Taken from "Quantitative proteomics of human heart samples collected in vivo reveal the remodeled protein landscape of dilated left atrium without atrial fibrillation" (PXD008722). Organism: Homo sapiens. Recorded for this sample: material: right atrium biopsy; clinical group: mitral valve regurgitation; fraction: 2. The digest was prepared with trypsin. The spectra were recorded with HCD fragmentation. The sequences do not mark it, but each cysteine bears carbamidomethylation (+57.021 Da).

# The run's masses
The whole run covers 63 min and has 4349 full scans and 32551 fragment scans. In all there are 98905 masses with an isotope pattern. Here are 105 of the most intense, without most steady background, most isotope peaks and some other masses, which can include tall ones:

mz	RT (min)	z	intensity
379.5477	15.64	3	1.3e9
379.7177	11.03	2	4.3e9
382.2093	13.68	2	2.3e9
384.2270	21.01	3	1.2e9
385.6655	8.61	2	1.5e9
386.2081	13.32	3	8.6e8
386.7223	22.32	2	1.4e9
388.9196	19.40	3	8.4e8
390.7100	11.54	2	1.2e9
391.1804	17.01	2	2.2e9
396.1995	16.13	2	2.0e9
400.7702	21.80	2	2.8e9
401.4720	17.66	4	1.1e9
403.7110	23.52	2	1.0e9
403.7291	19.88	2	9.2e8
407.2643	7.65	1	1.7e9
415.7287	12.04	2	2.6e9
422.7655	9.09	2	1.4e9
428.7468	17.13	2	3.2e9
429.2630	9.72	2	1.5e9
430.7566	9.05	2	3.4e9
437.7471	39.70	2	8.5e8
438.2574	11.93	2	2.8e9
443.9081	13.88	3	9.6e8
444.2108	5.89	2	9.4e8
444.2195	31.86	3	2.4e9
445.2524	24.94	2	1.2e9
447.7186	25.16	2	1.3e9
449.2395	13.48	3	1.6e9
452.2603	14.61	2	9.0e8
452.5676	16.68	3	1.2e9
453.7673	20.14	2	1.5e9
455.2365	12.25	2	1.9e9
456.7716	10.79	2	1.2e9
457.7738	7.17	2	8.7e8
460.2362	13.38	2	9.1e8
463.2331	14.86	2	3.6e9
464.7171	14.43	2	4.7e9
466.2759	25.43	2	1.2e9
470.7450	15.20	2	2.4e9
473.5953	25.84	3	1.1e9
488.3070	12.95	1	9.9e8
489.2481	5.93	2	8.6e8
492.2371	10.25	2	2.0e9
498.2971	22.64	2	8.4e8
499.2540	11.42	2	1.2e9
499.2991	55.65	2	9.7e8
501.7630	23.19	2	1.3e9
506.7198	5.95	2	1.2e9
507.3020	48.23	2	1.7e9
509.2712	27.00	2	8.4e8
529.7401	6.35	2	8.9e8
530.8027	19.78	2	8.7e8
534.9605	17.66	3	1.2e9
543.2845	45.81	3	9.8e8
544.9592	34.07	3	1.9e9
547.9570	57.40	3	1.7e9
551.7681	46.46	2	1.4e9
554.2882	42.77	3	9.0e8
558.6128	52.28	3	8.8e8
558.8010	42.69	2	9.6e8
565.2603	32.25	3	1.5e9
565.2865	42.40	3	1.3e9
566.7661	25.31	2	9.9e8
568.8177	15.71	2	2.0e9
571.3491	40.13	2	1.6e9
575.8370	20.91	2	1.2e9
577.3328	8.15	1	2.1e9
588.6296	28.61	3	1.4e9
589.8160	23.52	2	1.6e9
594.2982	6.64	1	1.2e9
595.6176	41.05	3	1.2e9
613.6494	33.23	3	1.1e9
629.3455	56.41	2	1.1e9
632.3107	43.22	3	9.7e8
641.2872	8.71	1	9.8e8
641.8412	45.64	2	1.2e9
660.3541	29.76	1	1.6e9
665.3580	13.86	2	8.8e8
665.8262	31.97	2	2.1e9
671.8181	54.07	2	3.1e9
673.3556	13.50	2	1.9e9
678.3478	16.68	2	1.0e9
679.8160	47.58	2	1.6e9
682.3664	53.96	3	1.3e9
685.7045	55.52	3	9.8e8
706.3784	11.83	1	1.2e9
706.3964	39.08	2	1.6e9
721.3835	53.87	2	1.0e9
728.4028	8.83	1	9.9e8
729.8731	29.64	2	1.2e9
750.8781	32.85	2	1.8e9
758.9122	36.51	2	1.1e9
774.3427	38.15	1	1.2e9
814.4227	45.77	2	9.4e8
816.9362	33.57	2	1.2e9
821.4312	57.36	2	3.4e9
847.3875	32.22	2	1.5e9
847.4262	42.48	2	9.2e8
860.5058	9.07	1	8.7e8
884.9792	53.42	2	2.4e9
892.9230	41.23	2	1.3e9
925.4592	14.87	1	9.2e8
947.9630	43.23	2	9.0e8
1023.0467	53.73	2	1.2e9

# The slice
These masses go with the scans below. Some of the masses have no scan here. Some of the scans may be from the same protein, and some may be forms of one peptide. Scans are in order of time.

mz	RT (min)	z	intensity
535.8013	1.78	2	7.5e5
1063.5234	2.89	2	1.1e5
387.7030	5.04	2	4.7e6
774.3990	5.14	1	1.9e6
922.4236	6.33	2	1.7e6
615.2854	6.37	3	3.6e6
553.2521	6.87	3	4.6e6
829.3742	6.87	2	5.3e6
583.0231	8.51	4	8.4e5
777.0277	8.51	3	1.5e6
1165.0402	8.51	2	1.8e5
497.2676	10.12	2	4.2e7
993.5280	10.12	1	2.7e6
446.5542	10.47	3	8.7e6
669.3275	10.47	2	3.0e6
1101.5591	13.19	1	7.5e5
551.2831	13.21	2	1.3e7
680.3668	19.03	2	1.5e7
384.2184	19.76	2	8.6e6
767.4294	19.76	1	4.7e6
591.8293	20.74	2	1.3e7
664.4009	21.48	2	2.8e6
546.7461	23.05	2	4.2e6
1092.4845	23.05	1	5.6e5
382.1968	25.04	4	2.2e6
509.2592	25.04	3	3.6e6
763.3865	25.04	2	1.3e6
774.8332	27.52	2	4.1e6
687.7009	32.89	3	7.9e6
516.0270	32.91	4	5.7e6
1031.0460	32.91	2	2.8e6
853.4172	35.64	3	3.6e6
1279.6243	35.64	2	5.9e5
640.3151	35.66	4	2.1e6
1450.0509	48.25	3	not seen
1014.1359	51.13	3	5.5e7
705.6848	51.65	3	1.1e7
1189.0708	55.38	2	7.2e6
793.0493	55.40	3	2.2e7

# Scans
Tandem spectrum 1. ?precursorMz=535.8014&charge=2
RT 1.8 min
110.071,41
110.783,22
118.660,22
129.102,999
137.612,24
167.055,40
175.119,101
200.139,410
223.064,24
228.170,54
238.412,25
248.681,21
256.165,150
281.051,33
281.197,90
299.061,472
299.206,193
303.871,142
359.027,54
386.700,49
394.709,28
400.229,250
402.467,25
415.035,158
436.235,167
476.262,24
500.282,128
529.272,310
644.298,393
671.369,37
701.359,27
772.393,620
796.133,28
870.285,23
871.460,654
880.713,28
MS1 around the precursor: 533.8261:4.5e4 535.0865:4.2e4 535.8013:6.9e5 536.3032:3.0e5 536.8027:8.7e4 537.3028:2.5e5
Best candidate: AKVKDEPQR
Probability: 0.99
Next best: none
From: Non-histone chromosomal protein HMG-17 (HMGN2, P05204) (or a close relative)
Peaks accounted for:
175.12: y1
400.23: y3
529.27: y4
644.30: y5
772.39: y6
386.70: y6²⁺
871.46: y7
436.24: y7²⁺
500.28: y8²⁺
200.14: b2
299.21: b3
671.37: b6
281.20: b3-H2O
228.17: internal KV

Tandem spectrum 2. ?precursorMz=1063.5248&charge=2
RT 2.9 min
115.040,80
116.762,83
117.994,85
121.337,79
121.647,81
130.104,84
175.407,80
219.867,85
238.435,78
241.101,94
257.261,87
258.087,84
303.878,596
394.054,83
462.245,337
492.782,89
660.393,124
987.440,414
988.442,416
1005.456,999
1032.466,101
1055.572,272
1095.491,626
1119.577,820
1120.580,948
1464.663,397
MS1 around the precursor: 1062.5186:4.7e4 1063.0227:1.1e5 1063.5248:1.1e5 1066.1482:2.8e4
Best candidate: none found

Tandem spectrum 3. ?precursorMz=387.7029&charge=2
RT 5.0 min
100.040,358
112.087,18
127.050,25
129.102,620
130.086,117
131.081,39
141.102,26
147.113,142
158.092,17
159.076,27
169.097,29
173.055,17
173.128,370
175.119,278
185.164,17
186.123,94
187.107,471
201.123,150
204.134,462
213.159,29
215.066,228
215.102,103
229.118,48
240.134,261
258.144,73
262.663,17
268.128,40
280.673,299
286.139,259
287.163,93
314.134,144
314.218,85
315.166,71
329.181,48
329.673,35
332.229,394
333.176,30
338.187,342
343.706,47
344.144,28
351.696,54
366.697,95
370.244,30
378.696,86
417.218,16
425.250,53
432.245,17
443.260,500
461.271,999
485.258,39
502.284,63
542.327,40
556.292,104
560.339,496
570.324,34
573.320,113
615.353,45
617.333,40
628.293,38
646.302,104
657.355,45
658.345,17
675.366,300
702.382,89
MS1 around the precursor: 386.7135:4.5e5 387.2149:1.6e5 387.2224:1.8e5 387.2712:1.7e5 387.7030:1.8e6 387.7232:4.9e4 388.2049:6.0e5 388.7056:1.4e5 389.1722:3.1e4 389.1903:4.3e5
Best candidate: [Acetyl]-GDVEKGK
Probability: 0.99
Next best: none
From: Cytochrome c (CYCS, P99999)
Peaks accounted for:
147.11: y1
204.13: y2
332.23: y3
461.27: y4
560.34: y5
280.67: y5²⁺
675.37: y6
338.19: y6²⁺
100.04: b1
215.07: b2
314.13: b3
286.14: b5²⁺
628.29: b6
129.10: y1-H2O
130.09: y1-NH3
186.12: y2-H2O
187.11: y2-NH3
314.22: y3-H2O
443.26: y4-H2O
542.33: y5-H2O
657.36: y6-H2O
658.35: y6-NH3
329.18: y6-H2O²⁺
329.67: y6-NH3²⁺
378.70: p-H2O²⁺
201.12: internal VE-CO
215.10: internal DV
229.12: internal VE
240.13: internal EK-H2O
258.14: internal EK
315.17: internal EKG
344.14: internal DVE

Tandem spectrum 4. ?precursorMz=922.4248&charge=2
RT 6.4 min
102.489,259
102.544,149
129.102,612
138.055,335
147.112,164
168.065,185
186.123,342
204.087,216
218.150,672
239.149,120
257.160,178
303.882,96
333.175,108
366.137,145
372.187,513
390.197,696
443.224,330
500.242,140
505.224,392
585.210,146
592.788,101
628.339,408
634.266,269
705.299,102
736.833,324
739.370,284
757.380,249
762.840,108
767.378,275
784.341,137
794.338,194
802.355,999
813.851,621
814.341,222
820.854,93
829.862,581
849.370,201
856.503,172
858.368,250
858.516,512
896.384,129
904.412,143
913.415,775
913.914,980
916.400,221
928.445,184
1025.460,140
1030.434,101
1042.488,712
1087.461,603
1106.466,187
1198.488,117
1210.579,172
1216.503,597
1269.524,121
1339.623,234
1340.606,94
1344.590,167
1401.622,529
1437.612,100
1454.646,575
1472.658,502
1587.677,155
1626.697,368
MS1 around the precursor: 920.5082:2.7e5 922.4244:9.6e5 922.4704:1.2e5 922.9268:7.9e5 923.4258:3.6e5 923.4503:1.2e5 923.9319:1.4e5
Best candidate: GKADAGKEGNNPAEN[Deamidated]GDAK
Probability: 0.99
Next best: none
From: Non-histone chromosomal protein HMG-17 (HMGN2, P05204)
Peaks accounted for:
147.11: y1
218.15: y2
333.18: y3
390.20: y4
505.22: y5
634.27: y6
705.30: y7
802.36: y8
916.40: y9
1030.43: y10
1087.46: y11
1216.50: y12
1344.59: y13
1401.62: y14
1472.66: y15
736.83: y15²⁺
1587.68: y16
794.34: y16²⁺
829.86: y17²⁺
186.12: b2
257.16: b3
372.19: b4
443.22: b5
500.24: b6
628.34: b7
757.38: b8
928.45: b10
1042.49: b11
1210.58: b13
1339.62: b14
1454.65: b15
1626.70: b17
813.85: b17²⁺
849.37: b18²⁺
129.10: y1-H2O
784.34: y8-H2O
1198.49: y12-H2O
820.85: y17-H2O²⁺
239.15: b3-H2O
739.37: b8-H2O
1025.46: b11-NH3
1437.61: b15-NH3
913.42: p-H2O²⁺
913.91: p-NH3²⁺
585.21: internal PAEN[Deamidated]GD

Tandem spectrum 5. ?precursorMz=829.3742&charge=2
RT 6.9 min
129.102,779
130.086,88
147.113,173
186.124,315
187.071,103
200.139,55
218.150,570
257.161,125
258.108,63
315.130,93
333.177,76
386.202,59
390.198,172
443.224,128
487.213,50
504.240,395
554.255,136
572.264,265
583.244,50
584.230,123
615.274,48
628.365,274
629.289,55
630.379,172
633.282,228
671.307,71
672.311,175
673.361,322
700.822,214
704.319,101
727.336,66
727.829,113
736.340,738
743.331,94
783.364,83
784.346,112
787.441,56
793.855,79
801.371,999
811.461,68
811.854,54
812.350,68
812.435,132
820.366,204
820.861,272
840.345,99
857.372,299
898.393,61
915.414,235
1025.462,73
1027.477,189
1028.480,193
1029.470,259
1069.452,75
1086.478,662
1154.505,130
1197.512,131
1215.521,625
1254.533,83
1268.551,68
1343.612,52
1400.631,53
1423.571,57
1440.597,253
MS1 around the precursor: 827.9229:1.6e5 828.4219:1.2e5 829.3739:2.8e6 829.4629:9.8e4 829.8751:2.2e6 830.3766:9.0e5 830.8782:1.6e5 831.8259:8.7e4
Relative to scan 4, this peptide measures about 186.10 Da lighter. Shared peaks include scan 4's y1, y2, y3 and y4. Shifted by that mass: that scan's b15 to 1268.55 (b13 here), b17 to 1440.60 (b15 here), y14 to 1215.52 (y12 here).
Best candidate: ADAGKEGNNPAENGDAK
Probability: 0.99
Next best: none
From: Non-histone chromosomal protein HMG-17 (HMGN2, P05204)
Peaks accounted for:
147.11: y1
218.15: y2
333.18: y3
390.20: y4
504.24: y5
633.28: y6
704.32: y7
801.37: y8
915.41: y9
1086.48: y11
1215.52: y12
1343.61: y13
672.31: y13²⁺
1400.63: y14
700.82: y14²⁺
736.34: y15²⁺
793.86: y16²⁺
187.07: b2
258.11: b3
315.13: b4
443.22: b5
572.26: b6
629.29: b7
743.33: b8
857.37: b9
1025.46: b11
1154.51: b12
1268.55: b13
1440.60: b15
129.10: y1-H2O
130.09: y1-NH3
200.14: y2-H2O
487.21: y5-NH3
615.27: y6-H2O
783.36: y8-H2O
784.35: y8-NH3
898.39: y9-NH3
1069.45: y11-NH3
1197.51: y12-H2O
727.34: y15-H2O²⁺
727.83: y15-NH3²⁺
554.26: b6-H2O
840.35: b9-NH3
1423.57: b15-NH3
820.37: p-H2O²⁺
820.86: p-NH3²⁺
186.12: internal GK
257.16: internal AGK
386.20: internal AGKE
584.23: internal PAENGD

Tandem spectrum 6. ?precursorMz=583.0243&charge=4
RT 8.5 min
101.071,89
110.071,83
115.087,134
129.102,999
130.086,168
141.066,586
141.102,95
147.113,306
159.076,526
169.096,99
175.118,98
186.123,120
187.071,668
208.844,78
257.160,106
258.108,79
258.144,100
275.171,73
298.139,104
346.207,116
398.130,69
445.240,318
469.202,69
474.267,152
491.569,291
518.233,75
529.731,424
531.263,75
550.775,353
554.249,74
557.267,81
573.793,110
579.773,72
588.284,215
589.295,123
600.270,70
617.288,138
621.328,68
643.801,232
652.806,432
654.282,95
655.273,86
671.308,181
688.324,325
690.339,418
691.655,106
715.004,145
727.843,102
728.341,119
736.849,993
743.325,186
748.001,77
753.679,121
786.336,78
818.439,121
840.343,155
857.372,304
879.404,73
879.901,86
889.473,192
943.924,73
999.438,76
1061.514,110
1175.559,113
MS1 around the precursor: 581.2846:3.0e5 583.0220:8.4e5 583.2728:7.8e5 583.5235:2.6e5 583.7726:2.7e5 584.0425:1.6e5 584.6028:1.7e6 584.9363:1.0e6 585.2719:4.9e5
Against scan 5, the neutral mass is about 671.33 Da heavier. Recurring here: scan 5's b2, b3, b8, b9 and y1. Shifted by that mass: scan 5's y2 to 889.47 (y8 here), y4 to 1061.51 (y10 here), y5 to 1175.56 (y11 here).
Best candidate: ADAGKEGNNPAENGDAKTDQAQK
Probability: 0.99
Next best: none
From: Non-histone chromosomal protein HMG-17 (HMGN2, P05204)
Peaks accounted for:
147.11: y1
275.17: y2
346.21: y3
474.27: y4
589.30: y5
690.34: y6
818.44: y7
889.47: y8
445.24: y8²⁺
1061.51: y10
531.26: y10²⁺
1175.56: y11
588.28: y11²⁺
652.81: y12²⁺
688.32: y13²⁺
736.85: y14²⁺
491.57: y14³⁺
879.40: y17²⁺
943.92: y18²⁺
715.00: y21³⁺
187.07: b2
258.11: b3
743.33: b8
857.37: b9
129.10: y1-H2O
130.09: y1-NH3
257.16: y2-H2O
258.14: y2-NH3
579.77: y11-NH3²⁺
643.80: y12-H2O²⁺
727.84: y14-H2O²⁺
728.34: y14-NH3²⁺
840.34: b9-NH3
469.20: b10-NH3²⁺
654.28: b14-H2O²⁺
159.08: a2
141.10: internal PA-CO
169.10: internal PA
186.12: internal GK
298.14: internal PAE
101.07: imm. Q
879.90: y17²⁺ iso1

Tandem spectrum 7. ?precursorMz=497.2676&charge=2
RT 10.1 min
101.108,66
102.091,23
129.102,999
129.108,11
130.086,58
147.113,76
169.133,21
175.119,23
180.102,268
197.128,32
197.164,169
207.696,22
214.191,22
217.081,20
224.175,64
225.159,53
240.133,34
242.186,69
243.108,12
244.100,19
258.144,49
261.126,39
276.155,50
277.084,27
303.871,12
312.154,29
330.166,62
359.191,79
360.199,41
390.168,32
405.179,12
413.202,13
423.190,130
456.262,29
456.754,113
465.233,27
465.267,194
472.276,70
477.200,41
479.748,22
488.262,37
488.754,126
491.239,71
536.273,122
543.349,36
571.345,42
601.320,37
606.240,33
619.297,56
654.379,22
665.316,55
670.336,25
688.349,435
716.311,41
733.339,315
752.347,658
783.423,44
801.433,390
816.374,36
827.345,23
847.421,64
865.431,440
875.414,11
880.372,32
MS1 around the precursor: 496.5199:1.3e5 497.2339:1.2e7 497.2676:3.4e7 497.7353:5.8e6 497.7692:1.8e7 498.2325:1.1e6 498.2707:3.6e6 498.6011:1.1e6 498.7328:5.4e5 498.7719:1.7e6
Best candidate: KLSEIM[Oxidation]EK
Probability: 0.99
Next best: none
From: Adenylate kinase isoenzyme 1 (AK1, P00568)
Peaks accounted for:
147.11: y1
276.16: y2
423.19: y3
536.27: y4
665.32: y5
752.35: y6
865.43: y7
242.19: b2
571.35: b5
847.42: b7
129.10: y1-H2O
130.09: y1-NH3
258.14: y2-H2O
359.19: y3-CH4SO
405.18: y3-H2O
472.28: y4-CH4SO
601.32: y5-CH4SO
688.35: y6-CH4SO
801.43: y7-CH4SO
224.18: b2-H2O
225.16: b2-NH3
654.38: b6-CH4SO
783.42: b7-CH4SO
101.11: a1
214.19: a2
543.35: a5
465.27: p-CH4SO²⁺
488.26: p-H2O²⁺
488.75: p-NH3²⁺
312.15: internal LSE-H2O
330.17: internal LSE
390.17: internal EIM[Oxidation]
477.20: internal SEIM[Oxidation]

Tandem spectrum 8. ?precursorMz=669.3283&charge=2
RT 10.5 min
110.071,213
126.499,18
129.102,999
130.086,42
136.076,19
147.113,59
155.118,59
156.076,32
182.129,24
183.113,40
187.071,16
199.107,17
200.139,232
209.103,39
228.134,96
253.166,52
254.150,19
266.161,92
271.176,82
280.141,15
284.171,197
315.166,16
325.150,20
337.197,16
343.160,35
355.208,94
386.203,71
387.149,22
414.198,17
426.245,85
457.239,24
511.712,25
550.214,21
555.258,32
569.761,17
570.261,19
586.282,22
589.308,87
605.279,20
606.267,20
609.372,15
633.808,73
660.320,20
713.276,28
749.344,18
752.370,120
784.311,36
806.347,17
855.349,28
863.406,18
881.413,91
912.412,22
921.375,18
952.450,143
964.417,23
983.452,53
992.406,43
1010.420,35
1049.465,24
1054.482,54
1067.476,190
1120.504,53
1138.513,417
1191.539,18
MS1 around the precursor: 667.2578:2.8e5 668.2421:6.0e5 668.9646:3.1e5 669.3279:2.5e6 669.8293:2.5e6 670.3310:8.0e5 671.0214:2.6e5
Best candidate: AKADAEYYAAHK
Probability: 0.99
Next best: none
From: Erlin-1 (ERLIN1, O75477)
Peaks accounted for:
147.11: y1
284.17: y2
355.21: y3
426.25: y4
589.31: y5
752.37: y6
881.41: y7
952.45: y8
1067.48: y9
1138.51: y10
569.76: y10²⁺
633.81: y11²⁺
200.14: b2
271.18: b3
386.20: b4
457.24: b5
586.28: b6
749.34: b7
912.41: b8
983.45: b9
1054.48: b10
1191.54: b11
129.10: y1-H2O
130.09: y1-NH3
266.16: y2-H2O
337.20: y3-H2O
863.41: y7-H2O
1049.47: y9-H2O
1120.50: y10-H2O
182.13: b2-H2O
183.11: b2-NH3
253.17: b3-H2O
254.15: b3-NH3
660.32: p-H2O²⁺
187.07: internal AD
209.10: internal AH
280.14: internal AAH
315.17: internal KAD
387.15: internal ADAE
110.07: imm. H
136.08: imm. Y
570.26: y10²⁺ iso1

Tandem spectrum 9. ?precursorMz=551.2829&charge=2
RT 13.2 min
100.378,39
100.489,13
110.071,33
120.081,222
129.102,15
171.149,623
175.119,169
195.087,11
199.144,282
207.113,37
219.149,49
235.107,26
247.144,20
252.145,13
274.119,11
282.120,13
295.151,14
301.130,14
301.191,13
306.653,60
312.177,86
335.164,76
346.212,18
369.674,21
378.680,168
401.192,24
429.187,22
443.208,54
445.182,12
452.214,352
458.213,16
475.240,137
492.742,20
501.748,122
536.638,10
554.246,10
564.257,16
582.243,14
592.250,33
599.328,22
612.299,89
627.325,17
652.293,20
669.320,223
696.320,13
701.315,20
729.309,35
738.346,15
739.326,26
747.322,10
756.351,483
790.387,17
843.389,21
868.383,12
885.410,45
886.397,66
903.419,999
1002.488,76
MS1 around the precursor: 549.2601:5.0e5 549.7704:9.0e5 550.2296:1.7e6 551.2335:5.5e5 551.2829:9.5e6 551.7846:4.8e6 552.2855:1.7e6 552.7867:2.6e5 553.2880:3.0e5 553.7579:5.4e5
Best candidate: VVFSGHYHR
Probability: 0.99
Next best: none
From: Serine/threonine-protein phosphatase CPPED1 (CPPED1, Q9BRF8)
Peaks accounted for:
175.12: y1
312.18: y2
475.24: y3
612.30: y4
306.65: y4²⁺
669.32: y5
335.16: y5²⁺
756.35: y6
378.68: y6²⁺
903.42: y7
452.21: y7²⁺
1002.49: y8
501.75: y8²⁺
199.14: b2
346.21: b3
627.33: b6
790.39: b7
295.15: y2-NH3
458.21: y3-NH3
652.29: y5-NH3
738.35: y6-H2O
739.33: y6-NH3
369.67: y6-H2O²⁺
885.41: y7-H2O
886.40: y7-NH3
443.21: y7-H2O²⁺
492.74: y8-H2O²⁺
171.15: a2
599.33: a6
195.09: internal GH
207.11: internal FS-CO
219.15: internal VF-CO
235.11: internal FS
247.14: internal VF
282.12: internal SGH
301.13: internal HY
429.19: internal FSGH
445.18: internal SGHY
110.07: imm. H
120.08: imm. F

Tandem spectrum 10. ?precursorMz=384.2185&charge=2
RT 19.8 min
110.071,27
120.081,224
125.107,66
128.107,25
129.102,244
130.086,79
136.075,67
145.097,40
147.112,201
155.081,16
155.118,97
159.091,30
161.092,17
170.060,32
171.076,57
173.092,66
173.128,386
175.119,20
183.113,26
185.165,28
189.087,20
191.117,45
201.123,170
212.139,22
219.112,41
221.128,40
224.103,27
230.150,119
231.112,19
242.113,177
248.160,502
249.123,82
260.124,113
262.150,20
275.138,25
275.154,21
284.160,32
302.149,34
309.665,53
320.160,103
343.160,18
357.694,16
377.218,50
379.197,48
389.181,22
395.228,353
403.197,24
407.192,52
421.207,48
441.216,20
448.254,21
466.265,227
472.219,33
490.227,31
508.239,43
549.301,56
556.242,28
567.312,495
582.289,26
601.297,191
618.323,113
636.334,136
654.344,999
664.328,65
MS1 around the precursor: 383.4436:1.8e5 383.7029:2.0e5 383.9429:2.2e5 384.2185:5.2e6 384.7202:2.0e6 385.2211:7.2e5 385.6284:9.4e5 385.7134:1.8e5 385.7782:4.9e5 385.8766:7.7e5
Best candidate: LSTAFTK
Probability: 0.99
Next best: none
From: Inactive serine protease PAMR1 (PAMR1, Q6UXH9)
Peaks accounted for:
147.11: y1
248.16: y2
395.23: y3
466.27: y4
567.31: y5
284.16: y5²⁺
654.34: y6
201.12: b2
129.10: y1-H2O
130.09: y1-NH3
230.15: y2-H2O
377.22: y3-H2O
448.25: y4-H2O
549.30: y5-H2O
275.15: y5-H2O²⁺
636.33: y6-H2O
183.11: b2-H2O
173.13: a2
145.10: internal TA-CO
155.08: internal TA-H2O
161.09: internal ST-CO
171.08: internal ST-H2O
173.09: internal TA
189.09: internal ST
191.12: internal AF-CO
219.11: internal AF
221.13: internal FT-CO
231.11: internal FT-H2O
242.11: internal STA-H2O
249.12: internal FT
260.12: internal STA
302.15: internal TAF-H2O
320.16: internal TAF
407.19: internal STAF
421.21: internal TAFT
120.08: imm. F

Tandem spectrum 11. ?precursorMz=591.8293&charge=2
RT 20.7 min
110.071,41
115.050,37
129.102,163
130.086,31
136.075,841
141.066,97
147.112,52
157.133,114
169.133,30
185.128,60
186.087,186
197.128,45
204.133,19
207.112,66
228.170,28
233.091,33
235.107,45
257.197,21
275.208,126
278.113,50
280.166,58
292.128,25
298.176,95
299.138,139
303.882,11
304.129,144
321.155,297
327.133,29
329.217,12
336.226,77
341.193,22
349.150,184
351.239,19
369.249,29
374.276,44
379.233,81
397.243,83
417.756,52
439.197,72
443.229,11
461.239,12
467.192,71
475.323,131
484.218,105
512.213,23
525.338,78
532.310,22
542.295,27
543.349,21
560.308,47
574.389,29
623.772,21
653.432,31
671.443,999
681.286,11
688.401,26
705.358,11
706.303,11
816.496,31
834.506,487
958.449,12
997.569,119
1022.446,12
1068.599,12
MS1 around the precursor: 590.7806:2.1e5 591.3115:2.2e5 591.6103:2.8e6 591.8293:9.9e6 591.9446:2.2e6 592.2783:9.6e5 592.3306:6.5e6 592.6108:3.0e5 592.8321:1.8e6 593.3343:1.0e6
Best candidate: GGAYYPVTVKK
Probability: 0.99
Next best: none
From: Methylcrotonoyl-CoA carboxylase beta chain, mitochondrial (MCCC2, Q9HCC0)
Peaks accounted for:
147.11: y1
275.21: y2
374.28: y3
475.32: y4
574.39: y5
671.44: y6
336.23: y6²⁺
834.51: y7
417.76: y7²⁺
997.57: y8
1068.60: y9
115.05: b2
186.09: b3
349.15: b4
512.21: b5
129.10: y1-H2O
130.09: y1-NH3
257.20: y2-H2O
653.43: y6-H2O
816.50: y7-H2O
321.16: a4
484.22: a5
169.13: internal PV-CO
197.13: internal PV
207.11: internal AY-CO
228.17: internal VK
235.11: internal AY
280.17: internal PVT-H2O
292.13: internal GAY
298.18: internal PVT
299.14: internal YY-CO
327.13: internal YY
329.22: internal TVK
397.24: internal PVTV
461.24: internal YPVT
525.34: internal PVTVK
136.08: imm. Y

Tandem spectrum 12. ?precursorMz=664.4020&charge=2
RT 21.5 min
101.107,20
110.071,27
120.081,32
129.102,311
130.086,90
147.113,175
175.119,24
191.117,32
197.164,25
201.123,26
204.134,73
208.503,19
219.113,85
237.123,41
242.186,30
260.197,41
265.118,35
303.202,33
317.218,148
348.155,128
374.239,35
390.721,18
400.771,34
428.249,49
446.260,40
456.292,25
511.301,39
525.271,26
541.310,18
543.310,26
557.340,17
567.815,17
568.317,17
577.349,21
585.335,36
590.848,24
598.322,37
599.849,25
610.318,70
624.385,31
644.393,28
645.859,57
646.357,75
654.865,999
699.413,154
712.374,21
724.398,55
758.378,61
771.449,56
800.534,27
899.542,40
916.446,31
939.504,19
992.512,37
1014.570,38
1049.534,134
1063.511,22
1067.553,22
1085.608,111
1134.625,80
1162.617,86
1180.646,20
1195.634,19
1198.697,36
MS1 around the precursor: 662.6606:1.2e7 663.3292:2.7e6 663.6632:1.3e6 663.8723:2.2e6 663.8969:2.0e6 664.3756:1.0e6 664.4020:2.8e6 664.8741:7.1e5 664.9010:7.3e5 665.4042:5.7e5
Best candidate: KLADKFIHAGVK via the M+1 peak
Probability: 0.99
Next best: none
From: Serine/threonine-protein phosphatase CPPED1 (CPPED1, Q9BRF8)
Peaks accounted for:
147.11: y1
303.20: y3
374.24: y4
511.30: y5
624.39: y6
771.45: y7
899.54: y8
1014.57: y9
1085.61: y10
543.31: y10²⁺
1198.70: y11
599.85: y11²⁺
242.19: b2
428.25: b4
541.31: b10²⁺
590.85: b11²⁺
129.10: y1-H2O
130.09: y1-NH3
101.11: a1
110.07: imm. H
120.08: imm. F

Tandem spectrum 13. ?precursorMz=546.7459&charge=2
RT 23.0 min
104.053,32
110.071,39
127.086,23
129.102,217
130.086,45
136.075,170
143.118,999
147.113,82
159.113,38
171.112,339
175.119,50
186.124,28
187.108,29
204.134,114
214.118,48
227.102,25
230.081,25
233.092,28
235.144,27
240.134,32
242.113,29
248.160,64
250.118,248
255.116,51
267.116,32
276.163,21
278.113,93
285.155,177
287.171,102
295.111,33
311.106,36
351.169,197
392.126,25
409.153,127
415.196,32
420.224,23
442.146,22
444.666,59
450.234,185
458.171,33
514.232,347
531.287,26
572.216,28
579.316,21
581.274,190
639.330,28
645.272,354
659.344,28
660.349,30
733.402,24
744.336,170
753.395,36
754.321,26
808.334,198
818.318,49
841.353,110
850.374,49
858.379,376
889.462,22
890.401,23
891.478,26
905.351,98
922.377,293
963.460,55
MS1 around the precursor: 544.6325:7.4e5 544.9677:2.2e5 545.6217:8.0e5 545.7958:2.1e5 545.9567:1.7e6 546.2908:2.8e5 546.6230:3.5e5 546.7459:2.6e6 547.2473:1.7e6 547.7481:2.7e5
Best candidate: AVNYMYM[Oxidation]GK
Probability: 0.99
Next best: none
From: Prostaglandin reductase 3 (PTGR3, Q8N4Q0)
Peaks accounted for:
147.11: y1
204.13: y2
351.17: y3
514.23: y4
645.27: y5
808.33: y6
922.38: y7
171.11: b2
285.16: b3
129.10: y1-H2O
130.09: y1-NH3
186.12: y2-H2O
187.11: y2-NH3
287.17: y3-CH4SO
450.23: y4-CH4SO
581.27: y5-CH4SO
744.34: y6-CH4SO
858.38: y7-CH4SO
905.35: y7-NH3
143.12: a2
214.12: internal VN
250.12: internal NY-CO
267.12: internal YM-CO
278.11: internal NY
295.11: internal YM
311.11: internal YM[Oxidation]
409.15: internal NYM
442.15: internal MYM[Oxidation]
458.17: internal YMY
572.22: internal NYMY
104.05: imm. M
136.08: imm. Y

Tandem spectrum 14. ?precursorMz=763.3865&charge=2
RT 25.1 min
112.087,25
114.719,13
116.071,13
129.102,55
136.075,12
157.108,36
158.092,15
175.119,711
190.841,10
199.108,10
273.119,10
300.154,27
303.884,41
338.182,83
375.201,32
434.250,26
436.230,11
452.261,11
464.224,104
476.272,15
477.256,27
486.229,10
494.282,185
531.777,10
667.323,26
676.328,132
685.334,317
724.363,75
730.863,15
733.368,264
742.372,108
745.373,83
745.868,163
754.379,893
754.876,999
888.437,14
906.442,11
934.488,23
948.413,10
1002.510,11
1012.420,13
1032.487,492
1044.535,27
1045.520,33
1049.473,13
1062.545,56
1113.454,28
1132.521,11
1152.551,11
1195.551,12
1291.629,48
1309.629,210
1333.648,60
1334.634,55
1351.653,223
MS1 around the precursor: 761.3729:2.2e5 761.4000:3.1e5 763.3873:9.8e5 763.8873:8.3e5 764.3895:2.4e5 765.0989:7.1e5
Best candidate: YGSRPVWADYRR
Probability: 0.90
Next best: none
From: Small ribosomal subunit protein mS40 (MRPS18B, Q9Y676)
Peaks accounted for:
175.12: y1
494.28: y3
1062.55: y8
531.78: y8²⁺
464.22: b4
1032.49: b9
1195.55: b10
1351.65: b11
676.33: b11²⁺
157.11: y1-H2O
158.09: y1-NH3
476.27: y3-H2O
477.26: y3-NH3
1044.54: y8-H2O
1045.52: y8-NH3
1333.65: b11-H2O
1334.63: b11-NH3
667.32: b11-H2O²⁺
436.23: a4
754.38: p-H2O²⁺
754.88: p-NH3²⁺
112.09: imm. R-NH3
136.08: imm. Y

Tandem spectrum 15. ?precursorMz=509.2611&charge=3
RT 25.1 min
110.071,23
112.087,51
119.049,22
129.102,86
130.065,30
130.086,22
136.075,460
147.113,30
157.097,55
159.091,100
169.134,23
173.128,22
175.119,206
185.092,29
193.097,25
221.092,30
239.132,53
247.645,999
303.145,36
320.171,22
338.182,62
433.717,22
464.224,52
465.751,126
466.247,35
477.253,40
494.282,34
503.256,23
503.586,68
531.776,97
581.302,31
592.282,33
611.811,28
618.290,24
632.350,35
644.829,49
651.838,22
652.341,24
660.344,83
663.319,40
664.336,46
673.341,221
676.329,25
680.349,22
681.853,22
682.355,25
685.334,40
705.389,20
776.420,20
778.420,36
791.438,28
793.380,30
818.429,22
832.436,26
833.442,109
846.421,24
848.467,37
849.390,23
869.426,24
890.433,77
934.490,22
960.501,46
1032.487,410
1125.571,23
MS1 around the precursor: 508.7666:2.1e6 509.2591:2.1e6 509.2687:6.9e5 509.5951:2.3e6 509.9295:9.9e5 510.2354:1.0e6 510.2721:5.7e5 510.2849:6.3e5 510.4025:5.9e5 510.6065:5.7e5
The same neutral mass as scan 14, at another charge and at about the same time. The peaks in common include scan 14's b4, b9, b11²⁺, y1, y3 and y8²⁺.
Best candidate: YGSRPVWADYRR
Probability: 0.99
Next best: none
From: Small ribosomal subunit protein mS40 (MRPS18B, Q9Y676)
Peaks accounted for:
175.12: y1
494.28: y3
247.65: y3²⁺
680.35: y5
433.72: y6²⁺
531.78: y8²⁺
681.85: y11²⁺
221.09: b2
464.22: b4
660.34: b6
846.42: b7
1032.49: b9
676.33: b11²⁺
477.25: y3-NH3
239.13: y3-NH3²⁺
592.28: y4-NH3
663.32: y5-NH3
644.83: y10-NH3²⁺
673.34: y11-NH3²⁺
193.10: a2
632.35: a6
818.43: a7
503.26: p-H2O³⁺
503.59: p-NH3³⁺
320.17: internal YR
112.09: imm. R-NH3
136.08: imm. Y
159.09: imm. W
682.36: y11²⁺ iso1

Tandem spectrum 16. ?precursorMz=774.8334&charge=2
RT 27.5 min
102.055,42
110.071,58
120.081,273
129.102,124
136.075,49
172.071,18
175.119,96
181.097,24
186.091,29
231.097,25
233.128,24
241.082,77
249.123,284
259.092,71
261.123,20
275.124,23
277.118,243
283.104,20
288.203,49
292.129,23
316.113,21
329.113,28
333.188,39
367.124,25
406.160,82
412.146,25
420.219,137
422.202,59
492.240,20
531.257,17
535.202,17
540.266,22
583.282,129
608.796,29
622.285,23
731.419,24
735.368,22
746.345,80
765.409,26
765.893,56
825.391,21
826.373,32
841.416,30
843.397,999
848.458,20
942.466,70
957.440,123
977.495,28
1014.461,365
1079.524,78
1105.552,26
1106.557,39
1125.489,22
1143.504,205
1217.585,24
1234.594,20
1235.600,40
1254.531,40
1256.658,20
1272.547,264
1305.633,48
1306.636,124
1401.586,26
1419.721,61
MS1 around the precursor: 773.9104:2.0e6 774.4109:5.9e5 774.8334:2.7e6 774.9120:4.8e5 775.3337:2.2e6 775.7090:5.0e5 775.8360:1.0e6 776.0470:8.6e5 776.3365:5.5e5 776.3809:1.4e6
Best candidate: FEEEGNPYYSSAR
Probability: 0.99
Next best: none
From: Methylcrotonoyl-CoA carboxylase beta chain, mitochondrial (MCCC2, Q9HCC0)
Peaks accounted for:
175.12: y1
333.19: y3
420.22: y4
583.28: y5
746.35: y6
843.40: y7
422.20: y7²⁺
957.44: y8
1014.46: y9
1143.50: y10
1272.55: y11
1401.59: y12
277.12: b2
406.16: b3
535.20: b4
825.39: y7-H2O
826.37: y7-NH3
1125.49: y10-H2O
1254.53: y11-H2O
249.12: a2
172.07: internal GN
231.10: internal EE-CO
233.13: internal PY-CO
241.08: internal EE-H2O
259.09: internal EE
261.12: internal PY
316.11: internal EEG
102.06: imm. E
120.08: imm. F
136.08: imm. Y

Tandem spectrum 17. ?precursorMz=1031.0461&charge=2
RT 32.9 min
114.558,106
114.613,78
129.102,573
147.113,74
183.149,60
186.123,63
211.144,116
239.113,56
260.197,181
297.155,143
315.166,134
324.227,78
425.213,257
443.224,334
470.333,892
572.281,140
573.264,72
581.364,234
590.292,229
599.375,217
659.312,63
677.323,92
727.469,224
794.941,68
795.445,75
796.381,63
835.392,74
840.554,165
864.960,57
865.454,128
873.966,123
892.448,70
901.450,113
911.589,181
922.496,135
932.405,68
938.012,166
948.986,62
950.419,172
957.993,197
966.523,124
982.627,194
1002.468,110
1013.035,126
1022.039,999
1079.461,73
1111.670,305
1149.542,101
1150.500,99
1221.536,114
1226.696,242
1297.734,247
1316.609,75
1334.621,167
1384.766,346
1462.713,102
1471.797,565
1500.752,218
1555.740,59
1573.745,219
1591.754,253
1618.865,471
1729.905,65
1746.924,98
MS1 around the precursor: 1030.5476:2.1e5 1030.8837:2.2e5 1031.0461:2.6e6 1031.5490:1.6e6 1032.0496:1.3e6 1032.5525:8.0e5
Best candidate: EGKQFSSADEAALKEPIIK
Probability: 0.99
Next best: none
From: Methylcrotonoyl-CoA carboxylase beta chain, mitochondrial (MCCC2, Q9HCC0)
Peaks accounted for:
147.11: y1
260.20: y2
470.33: y4
599.38: y5
727.47: y6
840.55: y7
911.59: y8
982.63: y9
1111.67: y10
1226.70: y11
1297.73: y12
1384.77: y13
1471.80: y14
1618.87: y15
1746.92: y16
873.97: y16²⁺
938.01: y17²⁺
966.52: y18²⁺
315.17: b3
443.22: b4
590.29: b5
677.32: b6
835.39: b8
950.42: b9
1079.46: b10
1150.50: b11
1221.54: b12
1334.62: b13
1462.71: b14
1591.75: b15
796.38: b15²⁺
901.45: b17²⁺
957.99: b18²⁺
129.10: y1-H2O
581.36: y5-H2O
1729.91: y16-NH3
864.96: y16-H2O²⁺
865.45: y16-NH3²⁺
297.16: b3-H2O
425.21: b4-H2O
572.28: b5-H2O
573.26: b5-NH3
659.31: b6-H2O
932.41: b9-H2O
1316.61: b13-H2O
1573.75: b15-H2O
892.45: b17-H2O²⁺
948.99: b18-H2O²⁺
1022.04: p-H2O²⁺
183.15: internal PI-CO
186.12: internal GK
211.14: internal PI
324.23: internal PII

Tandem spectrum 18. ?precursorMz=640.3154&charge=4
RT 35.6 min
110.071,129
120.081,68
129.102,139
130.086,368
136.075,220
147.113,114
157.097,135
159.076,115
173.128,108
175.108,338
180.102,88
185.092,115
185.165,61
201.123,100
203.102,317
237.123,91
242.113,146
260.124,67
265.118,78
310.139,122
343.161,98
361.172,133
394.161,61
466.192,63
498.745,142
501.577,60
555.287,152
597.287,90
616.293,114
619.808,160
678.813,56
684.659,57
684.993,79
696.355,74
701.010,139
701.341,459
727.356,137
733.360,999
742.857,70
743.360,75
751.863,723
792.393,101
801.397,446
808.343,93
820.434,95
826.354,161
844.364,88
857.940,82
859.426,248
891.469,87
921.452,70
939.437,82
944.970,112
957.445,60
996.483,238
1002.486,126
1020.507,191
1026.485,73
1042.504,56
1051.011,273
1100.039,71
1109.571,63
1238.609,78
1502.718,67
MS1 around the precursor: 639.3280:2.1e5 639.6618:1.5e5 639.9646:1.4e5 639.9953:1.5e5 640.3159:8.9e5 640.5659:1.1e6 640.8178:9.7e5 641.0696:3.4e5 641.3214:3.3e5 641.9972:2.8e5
Best candidate: TTGTPPDSSLVTYELHSRPEQDK
Probability: 0.99
Next best: none
From: Dynactin subunit 2 (DCTN2, Q13561)
Peaks accounted for:
147.11: y1
616.29: y5
859.43: y7
996.48: y8
498.75: y8²⁺
1109.57: y9
1238.61: y10
619.81: y10²⁺
701.34: y11²⁺
1502.72: y12
751.86: y12²⁺
501.58: y12³⁺
801.40: y13²⁺
857.94: y14²⁺
944.97: y16²⁺
1002.49: y17²⁺
1051.01: y18²⁺
701.01: y18³⁺
733.36: y19³⁺
203.10: b2
260.12: b3
361.17: b4
844.36: b9
957.45: b10
1020.51: b19²⁺
129.10: y1-H2O
130.09: y1-NH3
742.86: y12-H2O²⁺
792.39: y13-H2O²⁺
1042.50: y18-NH3²⁺
185.09: b2-H2O
242.11: b3-H2O
343.16: b4-H2O
826.35: b9-H2O
939.44: b10-H2O
175.11: a2
159.08: internal TG
173.13: internal SL-CO
201.12: internal SL
237.12: internal TY-CO
265.12: internal TY
310.14: internal PPD
394.16: internal TYE
597.29: internal PPDSSL
110.07: imm. H
136.08: imm. Y
743.36: y12-H2O²⁺ iso1

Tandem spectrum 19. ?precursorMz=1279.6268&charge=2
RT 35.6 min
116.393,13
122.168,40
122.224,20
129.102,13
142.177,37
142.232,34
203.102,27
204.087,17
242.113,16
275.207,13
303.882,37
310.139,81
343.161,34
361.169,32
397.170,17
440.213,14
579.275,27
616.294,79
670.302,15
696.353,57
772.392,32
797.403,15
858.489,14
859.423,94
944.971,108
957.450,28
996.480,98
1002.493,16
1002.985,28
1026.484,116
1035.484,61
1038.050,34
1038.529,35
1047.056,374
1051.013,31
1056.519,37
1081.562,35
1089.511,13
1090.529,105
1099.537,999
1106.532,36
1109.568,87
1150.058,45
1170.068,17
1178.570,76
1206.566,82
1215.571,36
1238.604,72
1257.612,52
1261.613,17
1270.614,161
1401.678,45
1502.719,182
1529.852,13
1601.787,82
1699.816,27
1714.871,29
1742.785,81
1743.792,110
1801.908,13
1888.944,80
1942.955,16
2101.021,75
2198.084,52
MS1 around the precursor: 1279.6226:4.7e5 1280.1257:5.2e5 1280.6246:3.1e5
The same neutral mass as scan 18, in a different charge state and at about the same time. Recurring here: scan 18's y7, y8, y9, y10, y12, y16²⁺, y17²⁺ and y18²⁺.
Best candidate: TTGTPPDSSLVTYELHSRPEQDK
Probability: 0.99
Next best: none
From: Dynactin subunit 2 (DCTN2, Q13561)
Peaks accounted for:
616.29: y5
772.39: y6
859.42: y7
996.48: y8
1109.57: y9
1238.60: y10
1401.68: y11
1502.72: y12
1601.79: y13
1714.87: y14
1801.91: y15
1888.94: y16
944.97: y16²⁺
1002.49: y17²⁺
2101.02: y18
1051.01: y18²⁺
2198.08: y19
1099.54: y19²⁺
1150.06: y20²⁺
1178.57: y21²⁺
203.10: b2
361.17: b4
670.30: b7
957.45: b10
1056.52: b11
1699.82: b16
1942.96: b18
1206.57: b22²⁺
129.10: y1-H2O
1090.53: y19-H2O²⁺
1170.07: y21-NH3²⁺
242.11: b3-H2O
343.16: b4-H2O
440.21: b5-H2O
1270.61: p-H2O²⁺
310.14: internal PPD
397.17: internal PPDS

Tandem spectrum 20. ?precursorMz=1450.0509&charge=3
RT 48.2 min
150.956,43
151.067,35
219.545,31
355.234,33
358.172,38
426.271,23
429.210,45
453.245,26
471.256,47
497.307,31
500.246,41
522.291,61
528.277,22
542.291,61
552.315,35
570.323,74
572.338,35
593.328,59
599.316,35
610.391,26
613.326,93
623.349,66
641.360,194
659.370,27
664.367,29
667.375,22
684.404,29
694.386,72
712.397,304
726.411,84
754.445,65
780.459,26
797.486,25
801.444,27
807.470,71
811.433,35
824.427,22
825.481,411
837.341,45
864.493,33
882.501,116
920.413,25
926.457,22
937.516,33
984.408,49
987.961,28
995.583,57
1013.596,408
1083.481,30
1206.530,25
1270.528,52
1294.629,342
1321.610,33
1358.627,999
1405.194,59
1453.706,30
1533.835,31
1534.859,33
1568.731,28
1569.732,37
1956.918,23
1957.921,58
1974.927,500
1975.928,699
Best candidate: none found

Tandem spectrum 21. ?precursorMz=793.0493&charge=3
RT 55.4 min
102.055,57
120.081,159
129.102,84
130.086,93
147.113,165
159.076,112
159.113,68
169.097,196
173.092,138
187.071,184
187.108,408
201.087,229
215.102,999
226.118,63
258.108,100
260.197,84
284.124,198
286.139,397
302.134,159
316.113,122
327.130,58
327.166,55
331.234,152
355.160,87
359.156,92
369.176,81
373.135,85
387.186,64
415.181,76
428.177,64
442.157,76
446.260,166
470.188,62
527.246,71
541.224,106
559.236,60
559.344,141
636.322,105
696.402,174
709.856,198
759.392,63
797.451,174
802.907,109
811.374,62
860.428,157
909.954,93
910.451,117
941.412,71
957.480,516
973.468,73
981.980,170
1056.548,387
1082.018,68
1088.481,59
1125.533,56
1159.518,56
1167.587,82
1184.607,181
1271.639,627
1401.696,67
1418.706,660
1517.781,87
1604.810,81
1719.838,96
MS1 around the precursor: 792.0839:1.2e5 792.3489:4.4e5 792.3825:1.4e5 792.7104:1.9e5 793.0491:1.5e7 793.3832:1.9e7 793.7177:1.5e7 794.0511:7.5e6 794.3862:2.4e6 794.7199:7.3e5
Best candidate: VN[Deamidated]AEGSVDSVFSQVCTHLDALK
Probability: 0.95
Next best: none
From: Adenylate kinase isoenzyme 1 (AK1, P00568)
Peaks accounted for:
147.11: y1
260.20: y2
331.23: y3
446.26: y4
559.34: y5
696.40: y6
797.45: y7
957.48: y8
1056.55: y9
1184.61: y10
1271.64: y11
636.32: y11²⁺
1418.71: y12
709.86: y12²⁺
1517.78: y13
759.39: y13²⁺
1604.81: y14
802.91: y14²⁺
1719.84: y15
860.43: y15²⁺
909.95: y16²⁺
981.98: y18²⁺
1082.02: y20²⁺
215.10: b2
286.14: b3
415.18: b4
559.24: b6
129.10: y1-H2O
130.09: y1-NH3
1167.59: y10-NH3
973.47: y18-NH3²⁺
541.22: b6-H2O
941.41: b10-H2O
1088.48: b11-H2O
187.11: a2
387.19: a4
159.08: internal N[Deamidated]A-CO
173.09: internal AE-CO
187.07: internal N[Deamidated]A
201.09: internal AE
258.11: internal AEG
284.12: internal SVD-H2O
302.13: internal SVD
316.11: internal N[Deamidated]AE
359.16: internal GSVD
373.14: internal N[Deamidated]AEG
102.06: imm. E
120.08: imm. F
910.45: y16²⁺ iso1

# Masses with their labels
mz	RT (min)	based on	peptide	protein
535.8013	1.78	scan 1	AKVKDEPQR	HMGN2 (or a close relative)
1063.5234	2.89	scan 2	unknown	-
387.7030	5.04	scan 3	[Acetyl]-GDVEKGK	CYCS
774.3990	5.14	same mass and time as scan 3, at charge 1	[Acetyl]-GDVEKGK	CYCS
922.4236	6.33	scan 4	GKADAGKEGNNPAEN[Deamidated]GDAK	HMGN2
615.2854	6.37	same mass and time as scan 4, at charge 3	GKADAGKEGNNPAEN[Deamidated]GDAK	HMGN2
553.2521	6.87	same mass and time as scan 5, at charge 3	ADAGKEGNNPAENGDAK	HMGN2
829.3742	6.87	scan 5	ADAGKEGNNPAENGDAK	HMGN2
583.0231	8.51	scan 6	ADAGKEGNNPAENGDAKTDQAQK	HMGN2
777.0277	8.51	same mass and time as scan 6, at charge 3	ADAGKEGNNPAENGDAKTDQAQK	HMGN2
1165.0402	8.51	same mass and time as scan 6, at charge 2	ADAGKEGNNPAENGDAKTDQAQK	HMGN2
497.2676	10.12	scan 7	KLSEIM[Oxidation]EK	AK1
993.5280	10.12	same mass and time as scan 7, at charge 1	KLSEIM[Oxidation]EK	AK1
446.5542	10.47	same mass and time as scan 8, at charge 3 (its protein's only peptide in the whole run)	AKADAEYYAAHK	ERLIN1 (rests on one peptide)
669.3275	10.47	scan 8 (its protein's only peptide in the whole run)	AKADAEYYAAHK	ERLIN1 (rests on one peptide)
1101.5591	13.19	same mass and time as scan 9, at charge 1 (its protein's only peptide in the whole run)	VVFSGHYHR	CPPED1 (rests on one peptide)
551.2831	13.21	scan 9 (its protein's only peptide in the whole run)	VVFSGHYHR	CPPED1 (rests on one peptide)
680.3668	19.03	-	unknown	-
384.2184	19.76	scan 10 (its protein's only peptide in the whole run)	LSTAFTK	PAMR1 (rests on one peptide)
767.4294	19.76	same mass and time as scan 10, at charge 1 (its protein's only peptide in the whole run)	LSTAFTK	PAMR1 (rests on one peptide)
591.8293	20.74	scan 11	GGAYYPVTVKK	MCCC2
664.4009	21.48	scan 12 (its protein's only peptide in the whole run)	KLADKFIHAGVK via the M+1 peak	CPPED1 (rests on one peptide)
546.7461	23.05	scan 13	AVNYMYM[Oxidation]GK	PTGR3
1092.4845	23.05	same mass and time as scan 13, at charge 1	AVNYMYM[Oxidation]GK	PTGR3
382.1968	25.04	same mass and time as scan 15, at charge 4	YGSRPVWADYRR	MRPS18B
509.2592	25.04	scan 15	YGSRPVWADYRR	MRPS18B
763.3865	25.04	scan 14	YGSRPVWADYRR	MRPS18B
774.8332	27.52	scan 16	FEEEGNPYYSSAR	MCCC2
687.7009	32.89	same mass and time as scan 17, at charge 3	EGKQFSSADEAALKEPIIK	MCCC2
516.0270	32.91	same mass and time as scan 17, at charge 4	EGKQFSSADEAALKEPIIK	MCCC2
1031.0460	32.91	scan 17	EGKQFSSADEAALKEPIIK	MCCC2
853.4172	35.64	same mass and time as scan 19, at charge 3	TTGTPPDSSLVTYELHSRPEQDK	DCTN2
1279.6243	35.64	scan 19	TTGTPPDSSLVTYELHSRPEQDK	DCTN2
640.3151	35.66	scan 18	TTGTPPDSSLVTYELHSRPEQDK	DCTN2
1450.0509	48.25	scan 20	unknown	-
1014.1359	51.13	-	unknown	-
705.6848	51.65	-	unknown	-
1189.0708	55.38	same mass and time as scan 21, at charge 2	VN[Deamidated]AEGSVDSVFSQVCTHLDALK	AK1
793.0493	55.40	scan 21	VN[Deamidated]AEGSVDSVFSQVCTHLDALK	AK1

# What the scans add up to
- Scans 1, 4, 5 and 6: 4 peptides of Non-histone chromosomal protein HMG-17 (HMGN2, P05204). These scans cover residues 15-23 and 58-82 of its 90 residues. 1 of the peptides could also come from a close relative.
- Scans 7 and 21: 2 peptides of Adenylate kinase isoenzyme 1 (AK1, P00568). These scans cover residues 56-63 and 173-194 of its 194 residues.
- Scans 9 and 12: 2 peptides of Serine/threonine-protein phosphatase CPPED1 (CPPED1, Q9BRF8). These scans cover residues 230-250 of its 314 residues.
- Scans 11, 16 and 17: 3 peptides of Methylcrotonoyl-CoA carboxylase beta chain, mitochondrial (MCCC2, Q9HCC0). These scans cover residues 142-152, 493-511 and 513-525 of its 563 residues.